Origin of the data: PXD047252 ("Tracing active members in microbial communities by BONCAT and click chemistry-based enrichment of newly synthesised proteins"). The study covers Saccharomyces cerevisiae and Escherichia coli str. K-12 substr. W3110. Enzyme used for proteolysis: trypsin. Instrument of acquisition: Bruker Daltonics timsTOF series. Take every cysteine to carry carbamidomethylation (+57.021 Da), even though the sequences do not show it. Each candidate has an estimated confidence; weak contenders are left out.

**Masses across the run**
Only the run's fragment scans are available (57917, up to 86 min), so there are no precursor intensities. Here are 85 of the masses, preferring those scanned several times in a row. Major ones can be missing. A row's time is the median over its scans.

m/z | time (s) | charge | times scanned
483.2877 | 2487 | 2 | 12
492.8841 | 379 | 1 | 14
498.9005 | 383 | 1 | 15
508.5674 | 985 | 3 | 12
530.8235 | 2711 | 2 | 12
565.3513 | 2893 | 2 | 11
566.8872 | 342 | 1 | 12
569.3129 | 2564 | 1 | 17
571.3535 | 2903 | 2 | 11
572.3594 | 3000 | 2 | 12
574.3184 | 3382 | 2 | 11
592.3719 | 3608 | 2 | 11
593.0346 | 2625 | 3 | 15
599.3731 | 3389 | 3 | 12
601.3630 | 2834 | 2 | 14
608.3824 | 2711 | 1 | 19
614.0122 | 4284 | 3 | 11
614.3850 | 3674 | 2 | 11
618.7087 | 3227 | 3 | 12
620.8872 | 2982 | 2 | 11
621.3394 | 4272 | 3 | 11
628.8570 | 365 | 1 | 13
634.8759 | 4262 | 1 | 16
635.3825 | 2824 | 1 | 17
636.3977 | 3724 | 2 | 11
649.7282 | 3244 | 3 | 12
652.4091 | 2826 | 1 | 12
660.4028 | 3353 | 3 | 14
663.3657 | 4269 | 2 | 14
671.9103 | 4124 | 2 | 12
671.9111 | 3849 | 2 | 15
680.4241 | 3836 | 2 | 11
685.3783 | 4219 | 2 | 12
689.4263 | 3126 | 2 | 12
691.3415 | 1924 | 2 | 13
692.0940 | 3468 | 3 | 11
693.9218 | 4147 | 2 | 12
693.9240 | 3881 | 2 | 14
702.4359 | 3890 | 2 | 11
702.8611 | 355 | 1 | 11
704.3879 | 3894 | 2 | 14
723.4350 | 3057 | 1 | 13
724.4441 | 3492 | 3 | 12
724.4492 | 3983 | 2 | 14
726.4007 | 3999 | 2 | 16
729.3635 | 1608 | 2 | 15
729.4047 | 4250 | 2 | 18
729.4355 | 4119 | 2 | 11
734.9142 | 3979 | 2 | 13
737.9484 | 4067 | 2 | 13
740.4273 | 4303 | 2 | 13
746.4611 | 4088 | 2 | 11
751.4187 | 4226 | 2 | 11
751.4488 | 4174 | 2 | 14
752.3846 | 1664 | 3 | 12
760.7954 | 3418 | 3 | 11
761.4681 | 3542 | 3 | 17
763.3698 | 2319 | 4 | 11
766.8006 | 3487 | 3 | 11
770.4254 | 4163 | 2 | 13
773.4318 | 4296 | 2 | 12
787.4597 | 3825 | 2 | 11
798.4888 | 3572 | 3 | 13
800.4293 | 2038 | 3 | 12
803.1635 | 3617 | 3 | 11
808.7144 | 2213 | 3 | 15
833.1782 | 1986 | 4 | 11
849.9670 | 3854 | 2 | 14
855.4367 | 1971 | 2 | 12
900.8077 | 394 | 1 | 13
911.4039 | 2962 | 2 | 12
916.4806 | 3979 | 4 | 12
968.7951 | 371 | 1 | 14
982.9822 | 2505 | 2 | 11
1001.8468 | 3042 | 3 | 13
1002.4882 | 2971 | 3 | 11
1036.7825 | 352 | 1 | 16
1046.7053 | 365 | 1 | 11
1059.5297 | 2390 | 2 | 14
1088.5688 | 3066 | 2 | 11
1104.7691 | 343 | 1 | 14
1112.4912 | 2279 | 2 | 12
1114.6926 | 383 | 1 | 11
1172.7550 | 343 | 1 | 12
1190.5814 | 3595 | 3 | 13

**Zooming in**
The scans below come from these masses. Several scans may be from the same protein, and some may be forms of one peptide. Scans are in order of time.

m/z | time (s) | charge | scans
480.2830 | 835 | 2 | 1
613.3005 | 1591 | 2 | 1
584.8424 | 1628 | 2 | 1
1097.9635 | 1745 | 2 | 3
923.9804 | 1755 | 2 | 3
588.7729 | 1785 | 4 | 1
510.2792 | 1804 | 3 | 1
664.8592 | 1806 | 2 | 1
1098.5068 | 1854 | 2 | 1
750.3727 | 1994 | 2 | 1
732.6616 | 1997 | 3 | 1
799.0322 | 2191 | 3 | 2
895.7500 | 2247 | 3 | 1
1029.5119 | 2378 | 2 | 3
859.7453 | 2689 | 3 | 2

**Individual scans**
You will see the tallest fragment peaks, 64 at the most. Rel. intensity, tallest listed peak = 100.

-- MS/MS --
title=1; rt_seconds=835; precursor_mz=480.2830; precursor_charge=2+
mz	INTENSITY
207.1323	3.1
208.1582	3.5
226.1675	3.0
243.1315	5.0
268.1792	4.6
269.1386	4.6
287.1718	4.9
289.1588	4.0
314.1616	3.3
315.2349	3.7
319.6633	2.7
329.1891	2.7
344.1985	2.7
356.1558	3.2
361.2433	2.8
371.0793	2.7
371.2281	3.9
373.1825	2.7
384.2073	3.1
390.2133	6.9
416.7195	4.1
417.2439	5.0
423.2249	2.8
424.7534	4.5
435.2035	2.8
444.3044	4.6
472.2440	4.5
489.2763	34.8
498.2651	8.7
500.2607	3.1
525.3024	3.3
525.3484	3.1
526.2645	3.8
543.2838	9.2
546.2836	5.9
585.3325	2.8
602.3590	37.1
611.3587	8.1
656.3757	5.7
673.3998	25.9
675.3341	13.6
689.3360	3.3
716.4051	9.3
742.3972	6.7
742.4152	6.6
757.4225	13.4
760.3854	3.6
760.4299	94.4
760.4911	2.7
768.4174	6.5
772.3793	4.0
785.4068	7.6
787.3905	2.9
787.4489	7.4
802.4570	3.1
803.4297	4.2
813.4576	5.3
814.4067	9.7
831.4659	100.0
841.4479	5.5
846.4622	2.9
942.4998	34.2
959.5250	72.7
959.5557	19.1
Identified fragments: 289.16: y2 +NR, 390.21: y3 +T, 489.28: y4 +V, 602.36: y5 +I, 673.40: y6 +A, 760.43: y7 +S, 831.47: y8 +A, 287.17: b3 +KAS, 373.18: y3-NH3, 472.24: y4-NH3, 585.33: y5-NH3, 656.38: y6-NH3, 742.42: y7-H2O, 813.46: y8-H2O, 768.42: b8-NH3, 959.56: prec, 371.23: SAIV internal
Top candidate: KASAIVTNR
How sure: 99%

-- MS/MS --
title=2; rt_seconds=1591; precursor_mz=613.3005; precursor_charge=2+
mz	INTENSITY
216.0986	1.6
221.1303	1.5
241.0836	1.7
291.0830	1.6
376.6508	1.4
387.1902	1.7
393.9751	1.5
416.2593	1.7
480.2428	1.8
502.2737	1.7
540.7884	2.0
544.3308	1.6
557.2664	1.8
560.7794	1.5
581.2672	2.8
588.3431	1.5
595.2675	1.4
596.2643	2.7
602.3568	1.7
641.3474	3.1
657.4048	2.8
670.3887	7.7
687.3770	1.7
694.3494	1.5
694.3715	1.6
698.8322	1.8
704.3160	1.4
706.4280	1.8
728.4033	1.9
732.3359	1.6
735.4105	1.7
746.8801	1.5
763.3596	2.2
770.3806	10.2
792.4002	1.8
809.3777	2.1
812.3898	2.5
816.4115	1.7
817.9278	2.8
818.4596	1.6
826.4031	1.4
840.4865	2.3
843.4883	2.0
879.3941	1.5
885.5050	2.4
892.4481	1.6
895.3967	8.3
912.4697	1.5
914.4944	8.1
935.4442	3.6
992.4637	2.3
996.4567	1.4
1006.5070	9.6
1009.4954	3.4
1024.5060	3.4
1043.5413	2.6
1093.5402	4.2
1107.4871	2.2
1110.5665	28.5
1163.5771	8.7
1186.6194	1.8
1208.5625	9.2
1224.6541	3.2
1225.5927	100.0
Identified fragments: 641.35: y5, 770.38: y6 +E, 1110.57: y9 +SPR, 732.34: b6, 895.40: b7 +Y, 1006.51: y8-NH3, 1093.54: y9-NH3, 1225.59: prec, 792.40: PREFYV internal
Top candidate: DSPREFYVGR
How sure: 99%

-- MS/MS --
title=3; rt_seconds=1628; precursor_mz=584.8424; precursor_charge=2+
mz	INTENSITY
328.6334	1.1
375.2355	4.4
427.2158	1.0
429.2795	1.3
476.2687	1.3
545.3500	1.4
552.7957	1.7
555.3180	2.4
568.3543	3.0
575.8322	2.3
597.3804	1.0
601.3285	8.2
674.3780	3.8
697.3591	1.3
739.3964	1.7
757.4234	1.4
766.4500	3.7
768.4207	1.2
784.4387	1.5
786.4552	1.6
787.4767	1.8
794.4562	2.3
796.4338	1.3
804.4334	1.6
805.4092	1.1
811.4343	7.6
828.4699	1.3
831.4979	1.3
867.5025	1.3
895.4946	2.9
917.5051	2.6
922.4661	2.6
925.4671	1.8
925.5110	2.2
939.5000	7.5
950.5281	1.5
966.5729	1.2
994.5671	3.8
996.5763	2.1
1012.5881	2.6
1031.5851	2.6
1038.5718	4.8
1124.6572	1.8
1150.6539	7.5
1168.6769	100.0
Identified fragments: 375.24: y3 +TVR, 601.33: y5 +PE, 757.42: y6 +R, 828.47: y7 +A, 568.35: b5, 794.46: b7 +PE, 895.49: b8 +T, 994.57: b9 +V, 811.43: y7-NH3, 939.50: y8-NH3, 1038.57: y9-NH3, 766.45: a7, 867.50: a8, 966.57: a9, 575.83: prec-H2O^2, 1168.68: prec, 427.22: PETV internal
Top candidate: IVQARPETVR
How sure: 99%

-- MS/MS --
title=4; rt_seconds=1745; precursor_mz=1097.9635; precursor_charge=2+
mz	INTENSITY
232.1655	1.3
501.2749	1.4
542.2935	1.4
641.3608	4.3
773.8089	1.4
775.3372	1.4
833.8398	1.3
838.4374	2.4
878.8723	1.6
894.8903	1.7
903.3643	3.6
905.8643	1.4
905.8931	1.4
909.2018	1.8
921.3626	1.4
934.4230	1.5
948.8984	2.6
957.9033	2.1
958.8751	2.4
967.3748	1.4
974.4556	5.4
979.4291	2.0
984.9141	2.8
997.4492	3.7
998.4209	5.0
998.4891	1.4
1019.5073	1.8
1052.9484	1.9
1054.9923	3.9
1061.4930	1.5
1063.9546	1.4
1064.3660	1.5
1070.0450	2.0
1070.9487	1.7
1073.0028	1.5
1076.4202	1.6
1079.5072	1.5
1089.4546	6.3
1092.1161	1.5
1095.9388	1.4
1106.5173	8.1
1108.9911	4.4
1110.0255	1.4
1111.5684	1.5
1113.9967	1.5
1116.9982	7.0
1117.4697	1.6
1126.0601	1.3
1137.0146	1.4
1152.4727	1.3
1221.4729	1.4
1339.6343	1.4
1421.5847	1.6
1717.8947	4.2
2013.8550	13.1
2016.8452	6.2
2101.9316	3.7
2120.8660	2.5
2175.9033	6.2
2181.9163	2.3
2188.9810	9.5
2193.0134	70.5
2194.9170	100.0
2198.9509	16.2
Identified fragments: 903.36: y8, 1221.47: y11 +SCA, 974.46: b9, 1061.49: b10 +S, 1421.58: b13 +CAE, 957.90: b18^2, 2013.86: b19 +V, 948.90: b18-H2O^2, 998.42: b19-H2O^2, 1089.45: prec-NH3^2, 2194.92: prec
Top candidate: MKDGENVTVSCAEGDTGYVY
How sure: 80%
Next best: anything else (20%)

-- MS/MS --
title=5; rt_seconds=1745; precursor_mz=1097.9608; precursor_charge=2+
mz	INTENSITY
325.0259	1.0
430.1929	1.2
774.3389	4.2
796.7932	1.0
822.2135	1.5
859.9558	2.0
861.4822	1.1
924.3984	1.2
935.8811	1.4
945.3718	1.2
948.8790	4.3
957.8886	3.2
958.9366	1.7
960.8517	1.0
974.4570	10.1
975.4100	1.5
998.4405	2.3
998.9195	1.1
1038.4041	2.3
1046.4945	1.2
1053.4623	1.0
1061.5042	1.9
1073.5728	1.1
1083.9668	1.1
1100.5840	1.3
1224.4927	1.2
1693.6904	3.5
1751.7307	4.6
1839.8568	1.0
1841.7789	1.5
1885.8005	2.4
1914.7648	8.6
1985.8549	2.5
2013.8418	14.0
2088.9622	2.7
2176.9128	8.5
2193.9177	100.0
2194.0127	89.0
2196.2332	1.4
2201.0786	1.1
Identified fragments: 774.34: b7, 974.46: b9 +TV, 1061.50: b10 +S, 1751.73: b17, 1914.76: b18 +Y, 957.89: b18^2, 2013.84: b19 +V, 948.88: b18-H2O^2, 998.92: b19-NH3^2, 1985.85: a19
Top candidate: MKDGENVTVSCAEGDTGYVY
How sure: 80%
Next best: anything else (20%)

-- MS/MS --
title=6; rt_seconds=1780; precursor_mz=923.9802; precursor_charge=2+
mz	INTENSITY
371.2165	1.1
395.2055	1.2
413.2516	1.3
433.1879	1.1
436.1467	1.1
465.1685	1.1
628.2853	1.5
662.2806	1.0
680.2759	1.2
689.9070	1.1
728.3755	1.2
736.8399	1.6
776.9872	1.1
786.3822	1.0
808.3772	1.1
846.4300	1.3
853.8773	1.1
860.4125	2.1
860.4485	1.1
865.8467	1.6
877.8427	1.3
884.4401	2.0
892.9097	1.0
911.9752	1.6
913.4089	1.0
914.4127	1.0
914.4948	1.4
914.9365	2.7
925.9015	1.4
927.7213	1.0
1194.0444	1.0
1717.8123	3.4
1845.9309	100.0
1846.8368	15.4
Identified fragments: nothing assigned
Top candidate: not identified

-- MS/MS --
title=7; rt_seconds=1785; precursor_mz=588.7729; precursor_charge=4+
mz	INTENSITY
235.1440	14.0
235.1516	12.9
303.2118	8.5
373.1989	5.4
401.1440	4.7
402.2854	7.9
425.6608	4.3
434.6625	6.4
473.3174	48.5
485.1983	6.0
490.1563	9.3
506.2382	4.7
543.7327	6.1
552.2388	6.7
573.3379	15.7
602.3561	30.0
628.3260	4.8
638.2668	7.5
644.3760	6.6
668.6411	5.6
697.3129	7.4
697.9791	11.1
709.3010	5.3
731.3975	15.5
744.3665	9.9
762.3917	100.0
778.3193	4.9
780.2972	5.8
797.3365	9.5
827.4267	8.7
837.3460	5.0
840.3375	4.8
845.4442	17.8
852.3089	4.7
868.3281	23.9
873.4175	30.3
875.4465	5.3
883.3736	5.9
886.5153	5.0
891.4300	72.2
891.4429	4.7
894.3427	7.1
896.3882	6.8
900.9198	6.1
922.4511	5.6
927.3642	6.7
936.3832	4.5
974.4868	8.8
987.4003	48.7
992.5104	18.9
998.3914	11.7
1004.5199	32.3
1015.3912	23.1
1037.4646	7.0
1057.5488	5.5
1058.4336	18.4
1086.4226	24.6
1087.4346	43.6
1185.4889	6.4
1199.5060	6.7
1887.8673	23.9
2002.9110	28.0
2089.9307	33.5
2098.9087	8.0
Identified fragments: 303.21: y2 +KR, 402.29: y3 +V, 473.32: y4 +A, 602.36: y5 +E, 762.39: y6 +C, 891.43: y7 +E, 1004.52: y8 +L, 900.92: y14^2, 1887.87: y15 +S, 2002.91: y16 +D, 2089.93: y17 +S, 697.31: y17^3, 552.24: b5, 744.37: y6-H2O, 873.42: y7-H2O, 1057.55: y9-H2O, 235.14: a2, 490.16: ECEA internal
Top candidate: YVSDSFRDCFALECEAVKR
How sure: 99%

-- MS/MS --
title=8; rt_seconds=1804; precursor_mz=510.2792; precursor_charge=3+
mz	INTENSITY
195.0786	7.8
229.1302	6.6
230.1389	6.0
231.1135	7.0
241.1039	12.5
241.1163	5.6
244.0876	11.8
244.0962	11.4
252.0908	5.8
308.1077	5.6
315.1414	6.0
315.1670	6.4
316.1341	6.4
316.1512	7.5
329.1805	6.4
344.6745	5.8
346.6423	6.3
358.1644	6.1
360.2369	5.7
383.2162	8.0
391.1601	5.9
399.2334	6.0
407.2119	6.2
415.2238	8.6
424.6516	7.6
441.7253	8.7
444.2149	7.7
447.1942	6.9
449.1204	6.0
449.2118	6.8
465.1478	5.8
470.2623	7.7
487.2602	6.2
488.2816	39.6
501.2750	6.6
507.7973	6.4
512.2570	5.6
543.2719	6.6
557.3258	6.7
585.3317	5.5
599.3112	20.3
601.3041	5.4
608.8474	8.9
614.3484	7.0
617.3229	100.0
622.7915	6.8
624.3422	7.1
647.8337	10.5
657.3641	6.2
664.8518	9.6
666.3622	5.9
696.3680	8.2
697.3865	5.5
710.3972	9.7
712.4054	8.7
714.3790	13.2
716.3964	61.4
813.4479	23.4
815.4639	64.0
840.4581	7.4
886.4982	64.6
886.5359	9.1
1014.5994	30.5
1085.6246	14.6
Identified fragments: 488.28: y4, 617.32: y5 +E, 716.40: y6 +V, 815.46: y7 +V, 886.50: y8 +A, 1014.60: y9 +K, 507.80: y9^2, 1085.62: y10 +A, 664.85: y12^2 +DQ, 316.15: b3 +TVD, 444.21: b4 +Q, 714.38: b7 +AKA, 813.45: b8 +V, 229.13: y2-NH3, 599.31: y5-H2O, 399.23: y7-H2O^2, 696.37: b7-H2O, 358.16: VEE internal
Top candidate: TVDQAKAVVEELAR
How sure: 99%

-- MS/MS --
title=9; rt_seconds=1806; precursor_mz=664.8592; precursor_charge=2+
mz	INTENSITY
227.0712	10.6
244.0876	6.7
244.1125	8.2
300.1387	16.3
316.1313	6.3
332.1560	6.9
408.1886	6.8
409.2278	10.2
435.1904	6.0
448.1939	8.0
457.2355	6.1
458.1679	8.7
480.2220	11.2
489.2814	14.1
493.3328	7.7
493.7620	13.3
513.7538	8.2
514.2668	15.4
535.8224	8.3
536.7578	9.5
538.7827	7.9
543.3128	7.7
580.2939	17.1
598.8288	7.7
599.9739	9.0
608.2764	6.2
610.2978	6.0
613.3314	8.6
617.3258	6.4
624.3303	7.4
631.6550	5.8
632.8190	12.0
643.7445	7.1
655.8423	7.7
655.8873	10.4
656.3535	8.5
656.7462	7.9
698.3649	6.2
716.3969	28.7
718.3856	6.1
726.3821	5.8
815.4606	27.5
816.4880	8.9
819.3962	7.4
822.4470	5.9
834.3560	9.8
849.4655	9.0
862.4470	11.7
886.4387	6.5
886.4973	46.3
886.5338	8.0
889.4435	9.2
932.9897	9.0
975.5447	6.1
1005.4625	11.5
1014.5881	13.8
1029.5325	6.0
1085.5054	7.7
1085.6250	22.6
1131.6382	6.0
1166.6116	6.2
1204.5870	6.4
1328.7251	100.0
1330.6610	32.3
Compared with scan 8, this peptide measures about 200.11 Da lighter. Recurring here: scan 8's y5, y6, y7, y8, y9 and y10. Shifted by that mass: that scan's b7 to 514.27 (b5 here), b8 to 613.33 (b6 here).
Identified fragments: 617.33: y5, 716.40: y6 +V, 815.46: y7 +V, 886.50: y8 +A, 1014.59: y9 +K, 1085.63: y10 +A, 543.31: y10^2, 514.27: b5, 613.33: b6 +V, 598.83: y11-NH3^2, 656.35: prec-NH3^2
Top candidate: DQAKAVVEELAR
How sure: 99%

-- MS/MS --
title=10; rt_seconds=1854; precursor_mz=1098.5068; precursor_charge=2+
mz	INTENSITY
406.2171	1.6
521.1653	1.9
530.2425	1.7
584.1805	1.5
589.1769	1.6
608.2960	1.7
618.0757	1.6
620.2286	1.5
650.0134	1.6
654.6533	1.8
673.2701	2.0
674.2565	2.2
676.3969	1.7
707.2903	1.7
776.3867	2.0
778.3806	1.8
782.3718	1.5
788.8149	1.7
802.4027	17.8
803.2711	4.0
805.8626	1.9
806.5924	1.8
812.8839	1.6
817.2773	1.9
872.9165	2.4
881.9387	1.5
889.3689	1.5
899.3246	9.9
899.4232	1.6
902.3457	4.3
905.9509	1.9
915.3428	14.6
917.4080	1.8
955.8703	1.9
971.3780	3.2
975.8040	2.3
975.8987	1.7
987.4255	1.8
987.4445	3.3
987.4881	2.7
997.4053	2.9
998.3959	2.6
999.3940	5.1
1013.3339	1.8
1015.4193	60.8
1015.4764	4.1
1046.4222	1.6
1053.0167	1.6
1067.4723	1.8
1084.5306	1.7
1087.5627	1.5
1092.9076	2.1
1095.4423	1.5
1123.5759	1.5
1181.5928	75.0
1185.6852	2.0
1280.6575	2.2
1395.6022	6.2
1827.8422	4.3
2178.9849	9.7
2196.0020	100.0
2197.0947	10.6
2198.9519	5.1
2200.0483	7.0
Identified fragments: 406.22: y3 +CVK, 802.40: y7, 987.49: y9 +GQ, 1084.53: y10 +P, 1181.59: y11 +P, 1280.66: y12 +V, 673.27: b6, 1015.42: b9 +NEV, 899.32: b8-NH3, 997.41: b9-H2O, 998.40: b9-NH3, 1095.44: b10-NH3, 987.43: a9, 2196.00: prec
Top candidate: LVDDDDNEVPPGQPGELCVK
How sure: 90%

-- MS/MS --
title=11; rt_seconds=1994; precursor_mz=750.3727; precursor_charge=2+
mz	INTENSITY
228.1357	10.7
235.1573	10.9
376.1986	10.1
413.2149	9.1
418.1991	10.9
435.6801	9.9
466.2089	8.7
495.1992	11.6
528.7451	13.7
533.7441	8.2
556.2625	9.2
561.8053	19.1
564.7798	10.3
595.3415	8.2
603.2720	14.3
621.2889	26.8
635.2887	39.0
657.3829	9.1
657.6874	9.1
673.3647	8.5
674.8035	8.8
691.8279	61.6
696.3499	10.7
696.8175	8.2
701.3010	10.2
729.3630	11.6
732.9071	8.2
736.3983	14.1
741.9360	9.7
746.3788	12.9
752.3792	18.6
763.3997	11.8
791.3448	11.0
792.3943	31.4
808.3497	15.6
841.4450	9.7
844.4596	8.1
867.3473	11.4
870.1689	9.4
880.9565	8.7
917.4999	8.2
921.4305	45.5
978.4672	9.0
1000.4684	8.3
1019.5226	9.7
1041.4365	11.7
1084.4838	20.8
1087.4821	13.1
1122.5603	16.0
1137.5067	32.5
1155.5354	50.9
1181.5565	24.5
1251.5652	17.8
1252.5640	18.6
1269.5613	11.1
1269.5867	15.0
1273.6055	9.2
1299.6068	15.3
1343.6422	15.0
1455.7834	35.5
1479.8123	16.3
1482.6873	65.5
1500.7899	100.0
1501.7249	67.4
Identified fragments: 1299.61: y11, 792.39: b7, 921.43: b8 +E, 1084.48: b9 +Y, 1155.54: b10 +A, 1269.59: b11 +N, 635.29: b11^2, 691.83: b12^2 +L, 1019.52: y9-H2O, 533.74: b9-H2O^2, 1137.51: b10-H2O, 1251.57: b11-H2O, 1252.56: b11-NH3
Top candidate: LSDFKSNEYANLV
How sure: 99%

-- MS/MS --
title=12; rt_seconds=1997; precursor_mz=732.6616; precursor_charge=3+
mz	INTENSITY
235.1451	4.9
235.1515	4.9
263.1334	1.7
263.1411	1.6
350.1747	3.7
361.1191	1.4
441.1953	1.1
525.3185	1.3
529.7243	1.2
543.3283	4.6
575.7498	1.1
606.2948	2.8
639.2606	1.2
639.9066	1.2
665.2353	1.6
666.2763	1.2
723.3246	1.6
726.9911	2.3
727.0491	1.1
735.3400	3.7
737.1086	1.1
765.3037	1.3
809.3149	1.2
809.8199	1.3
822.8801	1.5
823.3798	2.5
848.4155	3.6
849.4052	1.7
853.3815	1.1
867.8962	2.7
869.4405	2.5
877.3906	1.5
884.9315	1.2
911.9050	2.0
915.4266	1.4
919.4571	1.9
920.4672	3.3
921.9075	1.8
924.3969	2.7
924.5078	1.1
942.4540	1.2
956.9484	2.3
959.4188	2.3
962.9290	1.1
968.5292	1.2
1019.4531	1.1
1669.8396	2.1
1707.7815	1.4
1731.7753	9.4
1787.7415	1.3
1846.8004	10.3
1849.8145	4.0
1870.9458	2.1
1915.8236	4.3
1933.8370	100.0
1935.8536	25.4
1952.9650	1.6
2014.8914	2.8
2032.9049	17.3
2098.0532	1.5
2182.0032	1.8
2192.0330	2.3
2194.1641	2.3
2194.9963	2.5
Against scan 7, the neutral mass is about 156.10 Da lighter. Moved by the same mass, divided by the ion's charge: that scan's y6 to 606.29 (y5 here), y7 to 735.34 (y6 here), y8 to 848.42 (y7 here), y14^2 to 822.88 (y13^2 here), y15 to 1731.78 (y14 here).
Identified fragments: 606.29: y5, 735.34: y6 +E, 848.42: y7 +L, 919.46: y8 +A, 822.88: y13^2, 1731.78: y14 +S, 1846.80: y15 +D, 1933.84: y16 +S, 2032.90: y17 +V, 263.14: b2 +YV, 350.17: b3 +S, 639.26: b10^2, 1915.82: y16-H2O, 2014.89: y17-H2O, 666.28: b11-NH3^2, 235.15: a2, 726.99: prec-NH3^3, 361.12: CEA internal, 823.38: y13^2+i
Top candidate: YVSDSFRDCFALECEAVK
How sure: 99%

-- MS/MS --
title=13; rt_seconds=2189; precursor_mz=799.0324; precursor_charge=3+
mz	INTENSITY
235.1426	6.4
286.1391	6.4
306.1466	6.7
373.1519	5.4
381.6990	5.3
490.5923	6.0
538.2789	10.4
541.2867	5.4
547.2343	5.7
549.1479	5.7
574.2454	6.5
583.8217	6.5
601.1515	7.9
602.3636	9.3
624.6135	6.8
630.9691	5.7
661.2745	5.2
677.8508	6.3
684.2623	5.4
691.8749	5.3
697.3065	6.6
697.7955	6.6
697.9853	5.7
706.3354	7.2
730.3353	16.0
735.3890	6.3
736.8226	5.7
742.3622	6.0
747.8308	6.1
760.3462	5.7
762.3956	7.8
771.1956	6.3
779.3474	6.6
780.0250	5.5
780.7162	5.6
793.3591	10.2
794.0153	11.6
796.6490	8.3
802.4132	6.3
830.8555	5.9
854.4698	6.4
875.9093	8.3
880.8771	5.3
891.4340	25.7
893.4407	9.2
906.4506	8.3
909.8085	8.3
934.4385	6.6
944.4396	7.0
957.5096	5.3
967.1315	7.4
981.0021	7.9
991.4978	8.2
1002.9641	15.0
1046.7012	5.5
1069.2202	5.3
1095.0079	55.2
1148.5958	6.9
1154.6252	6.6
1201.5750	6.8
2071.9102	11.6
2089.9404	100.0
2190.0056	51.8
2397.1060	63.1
Identified fragments: 602.36: y5, 762.40: y6 +C, 381.70: y6^2, 891.43: y7 +E, 538.28: y9^2 +AL, 944.44: y15^2, 2089.94: y17 +SD, 1095.01: y18^2 +V, 306.15: b2 +[Carbamyl]-YV, 2071.91: y17-H2O, 793.36: prec-NH3^3
Top candidate: [Carbamyl]-YVSDSFRDCFALECEAVKR
How sure: 35%
Next best: anything else (65%)

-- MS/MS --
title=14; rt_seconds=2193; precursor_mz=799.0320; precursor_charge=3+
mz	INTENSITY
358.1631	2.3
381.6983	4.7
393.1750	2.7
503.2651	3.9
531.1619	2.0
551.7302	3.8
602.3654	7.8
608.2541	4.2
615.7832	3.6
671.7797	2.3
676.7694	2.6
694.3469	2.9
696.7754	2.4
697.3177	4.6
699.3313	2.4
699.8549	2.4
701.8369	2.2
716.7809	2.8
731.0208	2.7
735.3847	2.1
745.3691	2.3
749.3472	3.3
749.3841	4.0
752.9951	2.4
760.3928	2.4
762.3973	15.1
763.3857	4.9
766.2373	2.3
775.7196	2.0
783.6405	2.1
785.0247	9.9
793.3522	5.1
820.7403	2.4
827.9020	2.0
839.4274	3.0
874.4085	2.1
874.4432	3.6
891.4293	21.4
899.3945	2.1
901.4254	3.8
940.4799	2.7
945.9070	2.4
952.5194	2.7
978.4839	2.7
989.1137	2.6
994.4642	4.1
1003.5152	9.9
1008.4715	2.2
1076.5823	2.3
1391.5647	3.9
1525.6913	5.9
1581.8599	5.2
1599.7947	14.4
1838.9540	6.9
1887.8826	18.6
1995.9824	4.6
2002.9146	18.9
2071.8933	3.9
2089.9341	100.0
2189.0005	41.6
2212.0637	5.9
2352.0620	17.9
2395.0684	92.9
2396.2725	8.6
Against scan 7, the neutral mass is about 43.01 Da heavier. The peaks in common include scan 7's y5, y6, y7, y15, y16, y17 and y17^3.
Identified fragments: 602.37: y5, 762.40: y6 +C, 381.70: y6^2, 891.43: y7 +E, 749.35: y12^2, 1887.88: y15 +SFR, 2002.91: y16 +D, 2089.93: y17 +S, 697.32: y17^3, 2189.00: y18 +V, 393.18: b3 +[Carbamyl]-YVS, 1391.56: b11, 745.37: y6-NH3, 874.41: y7-NH3, 793.35: prec-NH3^3, 2395.07: prec
Top candidate: [Carbamyl]-YVSDSFRDCFALECEAVKR
How sure: 80%
Next best: anything else (20%)

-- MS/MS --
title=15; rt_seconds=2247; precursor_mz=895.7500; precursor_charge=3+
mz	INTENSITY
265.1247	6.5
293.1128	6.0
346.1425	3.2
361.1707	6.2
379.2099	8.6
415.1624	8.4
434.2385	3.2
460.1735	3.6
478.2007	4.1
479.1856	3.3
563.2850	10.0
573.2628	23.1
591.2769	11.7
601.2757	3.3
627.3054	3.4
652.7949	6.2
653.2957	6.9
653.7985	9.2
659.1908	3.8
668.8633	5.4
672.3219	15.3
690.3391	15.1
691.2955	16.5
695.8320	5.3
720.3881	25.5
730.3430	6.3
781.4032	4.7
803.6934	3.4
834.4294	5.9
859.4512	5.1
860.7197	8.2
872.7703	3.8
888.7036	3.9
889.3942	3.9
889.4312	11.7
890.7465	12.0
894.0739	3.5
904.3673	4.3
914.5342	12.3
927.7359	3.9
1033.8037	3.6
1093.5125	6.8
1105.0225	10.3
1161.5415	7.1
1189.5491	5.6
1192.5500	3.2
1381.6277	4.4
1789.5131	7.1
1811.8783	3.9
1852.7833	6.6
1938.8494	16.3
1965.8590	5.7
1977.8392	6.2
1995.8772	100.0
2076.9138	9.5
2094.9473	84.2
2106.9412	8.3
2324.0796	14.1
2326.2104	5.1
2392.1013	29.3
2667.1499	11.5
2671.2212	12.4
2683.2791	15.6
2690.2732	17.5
Identified fragments: 379.21: y3 +GFR, 720.39: y6 +PML, 834.43: y7 +N, 652.79: y11^2, 1938.85: y16, 1995.88: y17 +G, 2094.95: y18 +V, 1161.54: y20^2 +NL, 293.11: b2 +EY, 478.20: b4 +AN, 591.28: b5 +L, 690.34: b6 +V, 1381.63: b12, 1965.86: b17, 1189.55: y10-H2O, 1977.84: y17-H2O, 2076.91: y18-H2O, 346.14: b3-H2O, 573.26: b5-H2O, 672.32: b6-H2O, 730.34: b7-NH3, 563.29: a5, 653.30: y11^2+i, 653.80: y11^2+2i
Top candidate: EYANLVGGERYEPDEENPMLGFR
How sure: 90%

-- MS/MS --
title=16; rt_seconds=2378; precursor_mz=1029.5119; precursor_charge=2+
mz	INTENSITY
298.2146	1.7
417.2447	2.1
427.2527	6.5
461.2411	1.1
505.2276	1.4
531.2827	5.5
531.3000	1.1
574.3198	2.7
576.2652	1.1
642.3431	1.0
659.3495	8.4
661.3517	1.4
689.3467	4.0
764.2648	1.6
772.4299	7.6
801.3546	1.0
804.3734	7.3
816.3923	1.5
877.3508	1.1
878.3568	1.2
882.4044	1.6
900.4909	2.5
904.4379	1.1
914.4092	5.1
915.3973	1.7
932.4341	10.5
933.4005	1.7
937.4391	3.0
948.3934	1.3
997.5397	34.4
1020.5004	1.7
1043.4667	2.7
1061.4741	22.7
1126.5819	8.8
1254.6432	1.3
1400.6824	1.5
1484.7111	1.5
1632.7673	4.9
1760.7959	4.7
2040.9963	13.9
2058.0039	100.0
Identified fragments: 417.24: y3 +EIR, 531.28: y4 +N, 659.35: y5 +Q, 772.43: y6 +L, 900.49: y7 +Q, 997.54: y8 +P, 1126.58: y9 +E, 1254.64: y10 +Q, 1484.71: y12 +DD, 816.39: y13^2 +F, 1760.80: y14 +E, 937.44: y15^2 +L, 298.21: b3 +ALL, 427.25: b4 +E, 574.32: b5 +F, 689.35: b6 +D, 804.37: b7 +D, 932.43: b8 +Q, 1061.47: b9 +E, 914.41: b8-H2O, 915.40: b8-NH3, 1043.47: b9-H2O, 661.35: a6, 904.44: a8, 1020.50: prec-H2O^2, 2058.00: prec, 505.23: LEFD internal
Top candidate: ALLEFDDQEPQLQNEIR
How sure: 99%

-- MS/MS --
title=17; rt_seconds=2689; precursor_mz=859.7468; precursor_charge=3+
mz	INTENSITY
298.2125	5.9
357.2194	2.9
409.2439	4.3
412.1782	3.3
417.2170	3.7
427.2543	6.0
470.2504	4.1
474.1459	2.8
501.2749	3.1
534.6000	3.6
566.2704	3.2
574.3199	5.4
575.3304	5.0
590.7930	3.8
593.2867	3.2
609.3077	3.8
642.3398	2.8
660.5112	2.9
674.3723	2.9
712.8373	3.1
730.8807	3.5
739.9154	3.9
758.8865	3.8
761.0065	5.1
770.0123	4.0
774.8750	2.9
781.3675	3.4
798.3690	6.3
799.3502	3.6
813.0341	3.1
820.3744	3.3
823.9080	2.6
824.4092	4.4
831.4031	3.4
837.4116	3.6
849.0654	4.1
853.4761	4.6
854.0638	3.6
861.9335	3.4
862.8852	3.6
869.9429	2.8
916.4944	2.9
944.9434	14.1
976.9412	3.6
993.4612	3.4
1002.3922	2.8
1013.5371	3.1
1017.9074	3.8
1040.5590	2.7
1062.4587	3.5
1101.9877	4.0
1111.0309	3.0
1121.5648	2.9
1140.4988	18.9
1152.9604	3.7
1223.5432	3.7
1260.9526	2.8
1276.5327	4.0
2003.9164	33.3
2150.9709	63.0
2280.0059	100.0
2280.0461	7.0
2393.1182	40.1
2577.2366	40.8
Compared with scan 16, the neutral mass is about 519.21 Da heavier. The peaks in common include scan 16's b3, b4 and b5. Shifted by that mass: scan 16's y12 to 2003.92 (y16 here), y14 to 2280.05 (y18 here).
Identified fragments: 758.89: y12^2, 944.94: y15^2 +DQE, 2003.92: y16 +D, 2150.97: y17 +F, 2280.05: y18 +E, 1140.50: y18^2, 2393.12: y19 +L, 798.37: y19^3, 298.21: b3 +ALL, 427.25: b4 +E, 574.32: b5 +F, 993.46: y16-H2O^2, 409.24: b4-H2O, 854.06: prec-NH3^3, 2577.24: prec
Top candidate: ALLEFDDQEPQLQNEIREMMK
How sure: 90%

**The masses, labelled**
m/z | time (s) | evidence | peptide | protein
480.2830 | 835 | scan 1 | KASAIVTNR | ppsA
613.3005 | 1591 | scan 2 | DSPREFYVGR | ppsA
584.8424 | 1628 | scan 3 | IVQARPETVR | ppsA
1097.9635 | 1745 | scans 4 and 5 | MKDGENVTVSCAEGDTGYVY (uncertain) | ppsA, if the peptide is right
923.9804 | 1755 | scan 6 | unknown | -
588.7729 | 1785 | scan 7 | YVSDSFRDCFALECEAVKR | ppsA
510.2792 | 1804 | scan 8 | TVDQAKAVVEELAR | ppsA
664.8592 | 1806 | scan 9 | DQAKAVVEELAR | ppsA
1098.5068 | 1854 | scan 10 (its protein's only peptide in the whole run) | LVDDDDNEVPPGQPGELCVK | fadD (rests on one peptide)
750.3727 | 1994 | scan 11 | LSDFKSNEYANLV | ppsA
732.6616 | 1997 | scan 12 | YVSDSFRDCFALECEAVK | ppsA
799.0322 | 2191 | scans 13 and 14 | [Carbamyl]-YVSDSFRDCFALECEAVKR (uncertain) | ppsA, if the peptide is right
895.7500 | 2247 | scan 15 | EYANLVGGERYEPDEENPMLGFR | ppsA
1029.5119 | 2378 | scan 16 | ALLEFDDQEPQLQNEIR | ppsA
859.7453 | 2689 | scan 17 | ALLEFDDQEPQLQNEIREMMK | ppsA

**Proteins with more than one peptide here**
- Scans 1, 2, 3, 7, 8, 9, 11, 12, 15, 16 and 17: 11 peptides of Phosphoenolpyruvate synthase (ppsA, P23538). These scans cover residues 332-341, 407-415, 526-546, 549-558, 579-608, 613-631 and 650-663 of its 792 residues. Scans 4, 5, 13 and 14 may belong here too.